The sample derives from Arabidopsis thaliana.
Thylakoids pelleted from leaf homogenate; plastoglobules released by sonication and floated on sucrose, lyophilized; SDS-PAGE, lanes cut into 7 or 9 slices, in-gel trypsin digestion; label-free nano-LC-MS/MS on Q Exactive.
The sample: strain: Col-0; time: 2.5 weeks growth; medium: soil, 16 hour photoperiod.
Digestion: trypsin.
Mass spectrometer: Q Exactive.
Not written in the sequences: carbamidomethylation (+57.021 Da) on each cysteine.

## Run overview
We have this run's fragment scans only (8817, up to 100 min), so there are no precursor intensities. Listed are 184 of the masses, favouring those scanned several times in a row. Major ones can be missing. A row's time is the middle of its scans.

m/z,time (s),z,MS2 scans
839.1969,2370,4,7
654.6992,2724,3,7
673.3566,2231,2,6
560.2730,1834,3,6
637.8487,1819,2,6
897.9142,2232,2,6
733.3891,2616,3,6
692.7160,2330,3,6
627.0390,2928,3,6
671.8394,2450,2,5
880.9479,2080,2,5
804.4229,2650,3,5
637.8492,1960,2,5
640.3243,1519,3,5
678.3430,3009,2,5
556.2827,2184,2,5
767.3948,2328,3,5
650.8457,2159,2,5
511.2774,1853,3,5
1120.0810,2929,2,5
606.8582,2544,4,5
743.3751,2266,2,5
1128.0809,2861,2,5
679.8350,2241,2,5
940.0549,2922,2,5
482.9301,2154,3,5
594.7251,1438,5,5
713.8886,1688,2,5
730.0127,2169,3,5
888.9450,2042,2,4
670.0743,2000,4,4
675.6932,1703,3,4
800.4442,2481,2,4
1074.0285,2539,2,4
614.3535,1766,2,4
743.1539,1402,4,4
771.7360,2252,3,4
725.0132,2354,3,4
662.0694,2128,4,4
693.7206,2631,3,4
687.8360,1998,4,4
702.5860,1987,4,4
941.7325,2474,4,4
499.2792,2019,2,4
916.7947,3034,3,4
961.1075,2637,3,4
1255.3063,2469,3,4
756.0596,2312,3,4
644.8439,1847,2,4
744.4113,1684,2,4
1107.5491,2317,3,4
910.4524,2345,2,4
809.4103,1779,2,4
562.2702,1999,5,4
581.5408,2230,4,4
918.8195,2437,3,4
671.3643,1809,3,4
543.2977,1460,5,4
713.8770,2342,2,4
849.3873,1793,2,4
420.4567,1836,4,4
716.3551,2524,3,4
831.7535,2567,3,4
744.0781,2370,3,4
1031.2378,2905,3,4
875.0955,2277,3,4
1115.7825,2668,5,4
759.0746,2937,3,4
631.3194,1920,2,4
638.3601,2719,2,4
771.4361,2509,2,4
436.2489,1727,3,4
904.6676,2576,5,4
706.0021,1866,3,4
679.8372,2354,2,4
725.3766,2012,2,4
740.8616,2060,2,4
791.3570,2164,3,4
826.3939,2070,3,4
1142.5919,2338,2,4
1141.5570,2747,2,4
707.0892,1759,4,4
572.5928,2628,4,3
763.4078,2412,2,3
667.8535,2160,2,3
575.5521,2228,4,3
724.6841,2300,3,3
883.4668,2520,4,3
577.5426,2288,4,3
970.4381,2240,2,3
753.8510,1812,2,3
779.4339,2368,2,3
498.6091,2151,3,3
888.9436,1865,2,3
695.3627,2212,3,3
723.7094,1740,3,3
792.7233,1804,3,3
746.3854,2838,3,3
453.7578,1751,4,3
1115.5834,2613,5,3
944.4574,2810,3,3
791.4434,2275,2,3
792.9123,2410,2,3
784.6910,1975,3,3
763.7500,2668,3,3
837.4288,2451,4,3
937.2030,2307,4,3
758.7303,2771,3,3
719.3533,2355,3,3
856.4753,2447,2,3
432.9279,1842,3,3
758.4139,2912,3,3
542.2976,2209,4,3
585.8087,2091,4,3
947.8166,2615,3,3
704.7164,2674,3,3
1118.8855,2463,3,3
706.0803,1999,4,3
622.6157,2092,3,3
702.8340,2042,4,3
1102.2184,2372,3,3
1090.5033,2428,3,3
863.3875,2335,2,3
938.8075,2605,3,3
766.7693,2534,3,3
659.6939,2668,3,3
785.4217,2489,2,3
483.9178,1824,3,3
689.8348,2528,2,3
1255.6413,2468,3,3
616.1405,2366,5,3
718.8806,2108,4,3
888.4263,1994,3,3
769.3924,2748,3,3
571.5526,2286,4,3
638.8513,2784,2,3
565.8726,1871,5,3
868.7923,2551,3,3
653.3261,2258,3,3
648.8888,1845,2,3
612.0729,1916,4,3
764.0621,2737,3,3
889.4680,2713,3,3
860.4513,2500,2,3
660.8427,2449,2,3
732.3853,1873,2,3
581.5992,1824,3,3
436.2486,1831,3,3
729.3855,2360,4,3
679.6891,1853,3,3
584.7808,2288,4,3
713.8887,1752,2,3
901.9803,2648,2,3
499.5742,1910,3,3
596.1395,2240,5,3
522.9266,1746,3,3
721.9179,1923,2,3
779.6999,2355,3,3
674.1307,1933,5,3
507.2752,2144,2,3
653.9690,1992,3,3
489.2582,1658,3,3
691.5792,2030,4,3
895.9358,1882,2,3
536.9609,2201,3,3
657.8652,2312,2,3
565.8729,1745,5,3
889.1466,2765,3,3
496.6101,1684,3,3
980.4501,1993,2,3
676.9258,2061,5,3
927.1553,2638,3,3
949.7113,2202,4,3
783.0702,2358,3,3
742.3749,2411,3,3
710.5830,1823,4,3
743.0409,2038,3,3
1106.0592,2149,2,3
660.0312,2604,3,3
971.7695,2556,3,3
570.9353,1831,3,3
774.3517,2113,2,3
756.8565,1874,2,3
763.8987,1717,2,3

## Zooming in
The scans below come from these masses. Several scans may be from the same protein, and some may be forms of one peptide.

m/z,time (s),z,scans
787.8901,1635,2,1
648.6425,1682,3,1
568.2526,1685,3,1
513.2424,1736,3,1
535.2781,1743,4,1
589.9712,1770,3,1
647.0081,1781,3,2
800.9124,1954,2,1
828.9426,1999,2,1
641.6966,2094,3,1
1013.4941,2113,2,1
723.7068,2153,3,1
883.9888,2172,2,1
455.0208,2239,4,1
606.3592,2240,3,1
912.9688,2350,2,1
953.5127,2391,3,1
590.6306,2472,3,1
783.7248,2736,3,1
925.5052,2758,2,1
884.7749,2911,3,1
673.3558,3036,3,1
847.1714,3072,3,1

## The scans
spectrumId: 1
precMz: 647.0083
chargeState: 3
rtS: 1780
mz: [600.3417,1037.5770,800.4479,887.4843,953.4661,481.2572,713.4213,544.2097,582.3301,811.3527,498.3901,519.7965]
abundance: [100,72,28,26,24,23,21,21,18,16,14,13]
Peak labels: {"y5": 600.34, "y6 +L": 713.42, "y7 +S": 800.45, "y8 +S": 887.48, "b9": 953.47, "y5-H2O": 582.33}
Hits:
* IKPAPDSEDVSSLPLNEK 0.90
Source protein: hypothetical protein (AT9943_LOCUS23186, A0A7G2FN03)

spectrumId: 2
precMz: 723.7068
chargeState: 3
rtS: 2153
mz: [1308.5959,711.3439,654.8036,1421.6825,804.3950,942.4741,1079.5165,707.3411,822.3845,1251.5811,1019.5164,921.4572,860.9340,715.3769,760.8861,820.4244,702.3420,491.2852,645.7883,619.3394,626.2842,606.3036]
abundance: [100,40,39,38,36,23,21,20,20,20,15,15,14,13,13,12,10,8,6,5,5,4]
Peak labels: {"y4": 491.29, "y5 +D": 606.30, "y7 +DT": 822.38, "y8 +V": 921.46, "y10 +GT": 1079.52, "y12 +GD": 1251.58, "y12++": 626.28, "y13 +G": 1308.60, "y13++": 654.80, "y14 +L": 1421.68, "y14++": 711.34, "y15++ +V": 760.89, "y16++ +S": 804.40, "y17++ +L": 860.93, "y18++ +Y": 942.47, "y13-H2O++": 645.79, "y14-H2O++": 702.34}
Hits:
* ATLYLSVLGGDGTVDTDKESK 0.99
Source protein: Coatomer subunit gamma (At4g34450, Q0WW26)

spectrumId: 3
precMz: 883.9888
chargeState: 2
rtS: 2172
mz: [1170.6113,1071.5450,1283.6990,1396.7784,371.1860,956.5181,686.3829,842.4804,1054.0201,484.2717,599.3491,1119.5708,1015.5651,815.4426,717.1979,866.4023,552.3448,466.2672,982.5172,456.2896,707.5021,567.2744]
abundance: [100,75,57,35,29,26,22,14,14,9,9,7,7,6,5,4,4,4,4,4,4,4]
Peak labels: {"y5": 599.35, "y6 +S": 686.38, "y8 +GV": 842.48, "y9 +N": 956.52, "y10 +D": 1071.55, "y11 +V": 1170.61, "y12 +L": 1283.70, "y13 +L": 1396.78, "b3 +LEQ": 371.19, "b4 +L": 484.27, "b9": 982.52, "b4-H2O": 466.27}
Hits:
* LEQLLVDNGVSPEVVR 0.99
Source protein: Glycine--tRNA ligase, chloroplastic/mitochondrial 2 (EDD1, Q8L785)

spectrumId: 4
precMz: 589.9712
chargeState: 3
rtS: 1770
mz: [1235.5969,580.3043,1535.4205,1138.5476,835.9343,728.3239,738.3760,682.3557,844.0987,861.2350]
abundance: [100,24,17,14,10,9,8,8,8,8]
Peak labels: {"y4": 580.30, "y9": 1138.55, "y10 +P": 1235.60, "y11++ +K": 682.36}
Hits:
* IYQKPESNDIYELR 0.90
Source protein: Probable methyltransferase PMT28 (At1g19430, Q9LN50)

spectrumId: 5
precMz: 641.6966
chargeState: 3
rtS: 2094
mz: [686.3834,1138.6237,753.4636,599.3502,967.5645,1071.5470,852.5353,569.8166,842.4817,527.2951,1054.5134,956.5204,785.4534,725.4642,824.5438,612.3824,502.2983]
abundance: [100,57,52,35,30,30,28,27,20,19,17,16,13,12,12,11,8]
Compared with scan 3, the neutral mass is about 156.10 Da heavier. The peaks in common include scan 3's y5, y6, y8, y9 and y10. Moved by the same mass: scan 3's b3 to 527.30 (b4 here), b9 to 1138.62 (b10 here).
Peak labels: {"y4": 502.30, "y5 +P": 599.35, "y6 +S": 686.38, "y7 +V": 785.45, "y8 +G": 842.48, "y9 +N": 956.52, "y10 +D": 1071.55, "b4": 527.30, "b6 +LL": 753.46, "b7 +V": 852.54, "b8 +D": 967.56, "b10 +NG": 1138.62, "b10++": 569.82, "y10-NH3": 1054.51, "a6": 725.46}
Hits:
* RLEQLLVDNGVSPEVVR 0.99
Source protein: Glycine--tRNA ligase, chloroplastic/mitochondrial 2 (EDD1, Q8L785)

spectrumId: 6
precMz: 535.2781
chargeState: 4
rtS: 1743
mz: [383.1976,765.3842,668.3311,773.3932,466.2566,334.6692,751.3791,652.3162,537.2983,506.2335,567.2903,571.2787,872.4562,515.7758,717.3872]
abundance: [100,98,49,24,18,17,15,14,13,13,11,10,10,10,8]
Peak labels: {"y4": 571.28, "y5 +P": 668.33, "y5++": 334.67, "y6 +P": 765.38, "y6++": 383.20, "b5-H2O": 506.23, "b8-H2O": 773.39, "b9-H2O": 872.46, "b11-H2O++": 515.78}
Hits:
* ESLGHPLGVASEPVPPVCHR 0.60
* anything else 0.40
Source protein: Glycine--tRNA ligase, chloroplastic/mitochondrial 2 (EDD1, Q8L785), if the peptide is right

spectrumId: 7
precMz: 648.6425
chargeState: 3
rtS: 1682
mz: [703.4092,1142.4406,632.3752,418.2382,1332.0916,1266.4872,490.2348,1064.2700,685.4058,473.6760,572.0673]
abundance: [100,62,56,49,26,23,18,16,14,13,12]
Peak labels: {"y4": 418.24, "y6 +TI": 632.38, "y7 +A": 703.41, "b4": 490.23, "b10": 1142.44, "y7-H2O": 685.41}
Hits:
* KDM[Oxidation]VSSM[Oxidation]ESDVATIGSVR 0.90
Source protein: Protein ACCUMULATION AND REPLICATION OF CHLOROPLASTS 6, chloroplastic (ARC6, Q9FIG9)

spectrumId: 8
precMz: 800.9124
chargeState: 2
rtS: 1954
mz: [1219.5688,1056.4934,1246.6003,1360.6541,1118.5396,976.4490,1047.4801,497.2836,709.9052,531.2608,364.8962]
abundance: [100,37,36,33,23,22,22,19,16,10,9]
Peak labels: {"y8": 976.45, "y9 +A": 1047.48, "y10 +A": 1118.54, "y11 +Q": 1246.60}
Hits:
* QILQAACETLSNPR 0.90
Source protein: Protein ACCUMULATION AND REPLICATION OF CHLOROPLASTS 6, chloroplastic (ARC6, Q9FIG9)

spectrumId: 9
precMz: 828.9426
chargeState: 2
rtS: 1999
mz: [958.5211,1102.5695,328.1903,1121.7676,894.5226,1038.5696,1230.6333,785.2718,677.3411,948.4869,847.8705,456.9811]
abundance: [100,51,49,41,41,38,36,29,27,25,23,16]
Peak labels: {"y7": 677.34, "y10 +PLA": 958.52, "y12 +GS": 1102.57, "y13 +Q": 1230.63, "b3 +VEV": 328.19, "y10-CH4SO": 894.52, "y12-CH4SO": 1038.57}
Hits:
* VEVVQGSPLAAAAAM[Oxidation]AR 0.90
Source protein: Protein ACCUMULATION AND REPLICATION OF CHLOROPLASTS 6, chloroplastic (ARC6, Q9FIG9)

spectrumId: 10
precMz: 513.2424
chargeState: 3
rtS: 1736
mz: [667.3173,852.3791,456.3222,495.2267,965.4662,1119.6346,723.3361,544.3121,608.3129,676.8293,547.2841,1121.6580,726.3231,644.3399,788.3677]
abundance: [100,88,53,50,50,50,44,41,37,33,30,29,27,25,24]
Peak labels: {"y4": 495.23, "y5 +L": 608.31, "y6 +D": 723.34, "y7 +E": 852.38, "y8 +L": 965.47, "y9++ +K": 547.28, "y5-CH4SO": 544.31, "y11-H2O++": 667.32}
Hits:
* DAEEKLEDLM[Oxidation]SNK 0.99
Source protein: Uncharacterized protein At5g23890 (At5g23890, Q8H149)

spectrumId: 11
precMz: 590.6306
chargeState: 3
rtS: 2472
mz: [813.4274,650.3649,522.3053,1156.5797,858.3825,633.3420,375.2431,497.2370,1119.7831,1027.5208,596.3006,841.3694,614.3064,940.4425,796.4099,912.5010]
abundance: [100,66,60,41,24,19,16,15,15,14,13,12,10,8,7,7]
Peak labels: {"y4": 522.31, "y5 +Q": 650.36, "y6 +Y": 813.43, "y7 +V": 912.50, "y8 +D": 1027.52, "y9 +E": 1156.58, "b6": 614.31, "b8 +ED": 858.38, "y5-NH3": 633.34, "y6-NH3": 796.41, "b5-H2O": 497.24, "b6-H2O": 596.30, "b8-NH3": 841.37, "b9-NH3": 940.44}
Hits:
* VEANTVEDVYQFVTR 0.90
Source protein: Glycine--tRNA ligase, chloroplastic/mitochondrial 2 (EDD1, Q8L785)

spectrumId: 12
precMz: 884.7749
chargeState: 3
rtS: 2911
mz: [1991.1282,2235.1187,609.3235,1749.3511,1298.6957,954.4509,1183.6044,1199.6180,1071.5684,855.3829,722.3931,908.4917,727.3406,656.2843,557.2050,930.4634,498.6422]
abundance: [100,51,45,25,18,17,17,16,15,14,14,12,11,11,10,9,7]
Peak labels: {"y6": 722.39, "y8 +SV": 908.49, "y9 +Y": 1071.57, "y10 +Q": 1199.62, "y11 +V": 1298.70, "y20-NH3": 2235.12}
Hits:
* DVWPSNEEVAQVVQYSVLPSMFK 0.60
* anything else 0.40
Source protein: Aconitate hydratase 2, mitochondrial (ACO2, Q94A28), if the peptide is right

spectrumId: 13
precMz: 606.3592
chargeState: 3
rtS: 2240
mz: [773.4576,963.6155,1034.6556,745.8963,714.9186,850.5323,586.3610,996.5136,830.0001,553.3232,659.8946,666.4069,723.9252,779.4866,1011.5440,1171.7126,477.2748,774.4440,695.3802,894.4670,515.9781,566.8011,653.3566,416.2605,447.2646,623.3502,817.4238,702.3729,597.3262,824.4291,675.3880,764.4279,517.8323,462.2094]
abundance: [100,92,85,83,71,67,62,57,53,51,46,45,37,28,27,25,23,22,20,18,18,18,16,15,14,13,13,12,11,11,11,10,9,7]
Peak labels: {"y3 +QIR": 416.26, "y4 +H": 553.32, "y5 +L": 666.41, "y6 +L": 779.49, "y7 +A": 850.53, "y8 +L": 963.62, "y9 +A": 1034.66, "y9++": 517.83, "y10 +H": 1171.71, "y10++": 586.36, "y11++ +F": 659.89, "y12++ +Q": 723.93, "y13++ +V": 773.46, "y13+++": 515.98, "y14++ +L": 830.00}
Hits:
* SALVQFHALALLHQIR 0.99
Source protein: Coatomer subunit gamma (At4g34450, Q0WW26)

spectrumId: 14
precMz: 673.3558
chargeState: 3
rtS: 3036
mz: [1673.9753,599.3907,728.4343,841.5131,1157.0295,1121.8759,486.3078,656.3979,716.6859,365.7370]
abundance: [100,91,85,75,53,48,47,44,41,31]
Peak labels: {"y4": 486.31, "y5 +I": 599.39, "y6 +E": 728.43, "y7 +L": 841.51}
Hits:
* DGYSEQIAEALLEITLPR 0.60
* anything else 0.40
Source protein: Glycine--tRNA ligase, chloroplastic/mitochondrial 2 (EDD1, Q8L785), if the peptide is right

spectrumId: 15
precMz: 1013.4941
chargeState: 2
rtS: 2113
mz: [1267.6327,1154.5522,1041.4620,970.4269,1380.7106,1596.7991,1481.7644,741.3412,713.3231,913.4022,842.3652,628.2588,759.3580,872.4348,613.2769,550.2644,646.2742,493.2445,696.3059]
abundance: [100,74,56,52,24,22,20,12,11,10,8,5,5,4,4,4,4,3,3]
Peak labels: {"y5": 493.24, "y6 +G": 550.26, "y7 +Y": 713.32, "y8 +E": 842.37, "y9 +A": 913.40, "y10 +G": 970.43, "y11 +A": 1041.46, "y12 +L": 1154.55, "y13 +I": 1267.63, "y14 +I": 1380.71, "y15 +T": 1481.76, "y16 +D": 1596.80, "b6": 646.27, "b7 +I": 759.36, "b8 +I": 872.43, "y7-NH3": 696.31, "b6-H2O": 628.26, "b7-H2O": 741.34}
Hits:
* TAEQDTIILAGAEYGSGSSR 0.99
Source protein: Aconitate hydratase 2, mitochondrial (ACO2, Q94A28)

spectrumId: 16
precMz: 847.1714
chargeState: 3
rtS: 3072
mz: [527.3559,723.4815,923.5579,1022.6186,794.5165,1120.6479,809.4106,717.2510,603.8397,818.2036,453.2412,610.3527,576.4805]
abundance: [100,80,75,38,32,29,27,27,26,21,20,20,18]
Peak labels: {"y5": 527.36, "y7 +PV": 723.48, "y8 +A": 794.52, "y9 +E": 923.56, "y10 +V": 1022.62, "b10": 1120.65}
Hits:
* LVVPQNLLNEVANLVEAPVPLIGK 0.90
Source protein: Glycine--tRNA ligase, chloroplastic/mitochondrial 2 (EDD1, Q8L785)

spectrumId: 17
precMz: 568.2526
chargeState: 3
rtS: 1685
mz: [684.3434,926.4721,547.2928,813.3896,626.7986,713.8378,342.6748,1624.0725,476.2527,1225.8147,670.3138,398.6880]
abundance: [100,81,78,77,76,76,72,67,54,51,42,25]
Peak labels: {"y4": 476.25, "y5 +A": 547.29, "y6 +H": 684.34, "y6++": 342.67, "y7 +E": 813.39, "y8 +L": 926.47, "y10++ +YY": 626.80, "y11++ +S": 670.31, "y12++ +S": 713.84, "y7-NH3++": 398.69}
Hits:
* EM[Oxidation]SSYYLEHASVDR 0.99
Source protein: Glycine--tRNA ligase, chloroplastic/mitochondrial 2 (EDD1, Q8L785)

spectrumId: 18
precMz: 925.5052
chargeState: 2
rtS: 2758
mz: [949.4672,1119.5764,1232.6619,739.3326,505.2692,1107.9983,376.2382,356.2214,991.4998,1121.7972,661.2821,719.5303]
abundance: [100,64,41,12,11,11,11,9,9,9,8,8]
Peak labels: {"y7": 739.33, "y9 +PL": 949.47, "y11 +GL": 1119.58, "y12 +L": 1232.66, "b4": 505.27, "internal LEL": 356.22}
Hits:
* YVLELLGLPLGDDYAAK 0.90
Source protein: Protein ACCUMULATION AND REPLICATION OF CHLOROPLASTS 6, chloroplastic (ARC6, Q9FIG9)

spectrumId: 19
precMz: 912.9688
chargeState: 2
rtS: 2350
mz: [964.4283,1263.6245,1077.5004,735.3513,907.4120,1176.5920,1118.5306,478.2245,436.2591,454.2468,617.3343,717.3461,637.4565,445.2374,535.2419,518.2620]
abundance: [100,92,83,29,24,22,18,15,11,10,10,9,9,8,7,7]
Against scan 2, the neutral mass is about 344.18 Da lighter. Moved by the same mass: scan 2's y10 to 735.35 (y7 here), y12 to 907.41 (y9 here), y13 to 964.43 (y10 here), y14 to 1077.50 (y11 here).
Peak labels: {"y4": 478.22, "y7 +GTV": 735.35, "y9 +GD": 907.41, "y10 +G": 964.43, "y11 +L": 1077.50, "y12 +V": 1176.59, "y13 +S": 1263.62, "y7-H2O": 717.35}
Hits:
* ATLYLSVLGGDGTVDTDK 0.90
Source protein: Coatomer subunit gamma (At4g34450, Q0WW26)

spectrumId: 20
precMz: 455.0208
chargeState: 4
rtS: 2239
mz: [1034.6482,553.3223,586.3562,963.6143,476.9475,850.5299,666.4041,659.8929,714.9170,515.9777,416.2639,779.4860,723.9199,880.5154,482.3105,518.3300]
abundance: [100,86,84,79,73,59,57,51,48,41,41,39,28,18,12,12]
The same neutral mass as scan 13, in a different charge state and at about the same time. Recurring here: that scan's y6, y7, y8, y9, y10++, y11++, y12++ and y13+++.
Peak labels: {"y3 +QIR": 416.26, "y4 +H": 553.32, "y5 +L": 666.40, "y6 +L": 779.49, "y7 +A": 850.53, "y8 +L": 963.61, "y8++": 482.31, "y9 +A": 1034.65, "y10++ +H": 586.36, "y11++ +F": 659.89, "y12++ +Q": 723.92, "y13+++ +V": 515.98}
Hits:
* SALVQFHALALLHQIR 0.99
Source protein: Coatomer subunit gamma (At4g34450, Q0WW26)

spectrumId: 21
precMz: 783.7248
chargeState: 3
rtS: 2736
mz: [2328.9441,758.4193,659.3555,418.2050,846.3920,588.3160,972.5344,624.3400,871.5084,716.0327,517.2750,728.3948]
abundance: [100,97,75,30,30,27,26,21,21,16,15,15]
Peak labels: {"y4": 418.21, "y5 +V": 517.28, "y6 +A": 588.32, "y7 +A": 659.36, "y8 +V": 758.42, "y9 +I": 871.51, "y10 +T": 972.53, "b7": 728.39}
Hits:
* EASDLVLADDNFSTIVAAVGEGR 0.90
Source protein: Calcium-transporting ATPase 4, endoplasmic reticulum-type (ECA4, Q9XES1)

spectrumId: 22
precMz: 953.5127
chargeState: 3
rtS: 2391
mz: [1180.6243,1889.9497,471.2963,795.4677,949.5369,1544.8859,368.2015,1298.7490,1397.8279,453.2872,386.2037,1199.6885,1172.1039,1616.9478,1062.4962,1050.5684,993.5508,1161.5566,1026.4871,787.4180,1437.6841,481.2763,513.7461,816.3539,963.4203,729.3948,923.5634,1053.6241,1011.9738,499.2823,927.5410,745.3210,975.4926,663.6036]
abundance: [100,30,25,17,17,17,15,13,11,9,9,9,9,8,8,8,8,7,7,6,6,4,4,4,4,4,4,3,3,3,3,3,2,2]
Peak labels: {"y5": 471.30, "y9": 795.47, "y10 +K": 923.56, "y12 +FE": 1199.69, "y13 +V": 1298.75, "y14 +V": 1397.83, "y15 +F": 1544.89, "y19++": 949.54, "y21++ +DS": 1050.57, "y23++ +PY": 1180.62, "b4": 386.20, "b5 +L": 499.28, "y23-NH3++": 1172.10, "b5-H2O": 481.28}
Hits:
* ALNSLPYDSPGQAFVVFEKPAGVPAVGK 0.90
Source protein: Coatomer subunit gamma (At4g34450, Q0WW26)

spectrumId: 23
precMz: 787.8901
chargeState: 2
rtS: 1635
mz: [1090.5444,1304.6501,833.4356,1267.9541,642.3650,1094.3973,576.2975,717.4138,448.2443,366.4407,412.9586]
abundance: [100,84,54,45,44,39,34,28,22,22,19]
Peak labels: {"y4": 448.24, "y5 +Q": 576.30, "y8 +GTV": 833.44, "y10 +EQ": 1090.54, "y12 +DV": 1304.65}
Hits:
* GAAADVEQGTVQVSDK 0.90
Source protein: Uncharacterized protein At5g23890 (At5g23890, Q8H149)

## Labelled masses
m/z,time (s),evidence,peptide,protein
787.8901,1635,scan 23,GAAADVEQGTVQVSDK,Uncharacterized protein At5g23890 (Q8H149)
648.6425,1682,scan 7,KDM[Oxidation]VSSM[Oxidation]ESDVATIGSVR,ARC6
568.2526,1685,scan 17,EM[Oxidation]SSYYLEHASVDR,EDD1
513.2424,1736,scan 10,DAEEKLEDLM[Oxidation]SNK,Uncharacterized protein At5g23890 (Q8H149)
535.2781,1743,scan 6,ESLGHPLGVASEPVPPVCHR (uncertain),"EDD1, if the peptide is right"
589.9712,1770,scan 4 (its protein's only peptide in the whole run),IYQKPESNDIYELR,At1g19430 (rests on one peptide)
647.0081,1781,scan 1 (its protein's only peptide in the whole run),IKPAPDSEDVSSLPLNEK,hypothetical protein (A0A7G2FN03) (rests on one peptide)
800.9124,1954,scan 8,QILQAACETLSNPR,ARC6
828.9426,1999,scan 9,VEVVQGSPLAAAAAM[Oxidation]AR,ARC6
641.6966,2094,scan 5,RLEQLLVDNGVSPEVVR,EDD1
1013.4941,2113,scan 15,TAEQDTIILAGAEYGSGSSR,ACO2
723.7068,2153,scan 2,ATLYLSVLGGDGTVDTDKESK,At4g34450
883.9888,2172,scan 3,LEQLLVDNGVSPEVVR,EDD1
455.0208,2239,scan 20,SALVQFHALALLHQIR,At4g34450
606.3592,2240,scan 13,SALVQFHALALLHQIR,At4g34450
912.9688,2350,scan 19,ATLYLSVLGGDGTVDTDK,At4g34450
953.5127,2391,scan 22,ALNSLPYDSPGQAFVVFEKPAGVPAVGK,At4g34450
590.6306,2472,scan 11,VEANTVEDVYQFVTR,EDD1
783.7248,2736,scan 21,EASDLVLADDNFSTIVAAVGEGR,ECA4
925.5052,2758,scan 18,YVLELLGLPLGDDYAAK,ARC6
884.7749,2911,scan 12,DVWPSNEEVAQVVQYSVLPSMFK (uncertain),"ACO2, if the peptide is right"
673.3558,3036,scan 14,DGYSEQIAEALLEITLPR (uncertain),"EDD1, if the peptide is right"
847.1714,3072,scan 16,LVVPQNLLNEVANLVEAPVPLIGK,EDD1

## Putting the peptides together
- Scans 2, 13, 19, 20 and 22: 4 peptides of Coatomer subunit gamma (At4g34450, Q0WW26). These scans cover residues 191-206, 533-553 and 704-731 of its 886 residues.
- Scans 3, 5, 11, 16 and 17: 5 peptides of Glycine--tRNA ligase, chloroplastic/mitochondrial 2 (EDD1, Q8L785). These scans cover residues 265-278, 619-642 and 895-926 of its 1067 residues. Scans 6 and 14 may belong here too.
- Scans 7, 8, 9 and 18: 4 peptides of Protein ACCUMULATION AND REPLICATION OF CHLOROPLASTS 6, chloroplastic (ARC6, Q9FIG9). These scans cover residues 131-144, 270-286, 500-516 and 647-664 of its 801 residues.
- Scans 10 and 23: 2 peptides of Uncharacterized protein At5g23890 (At5g23890, Q8H149). These scans cover residues 730-742 and 910-925 of its 946 residues.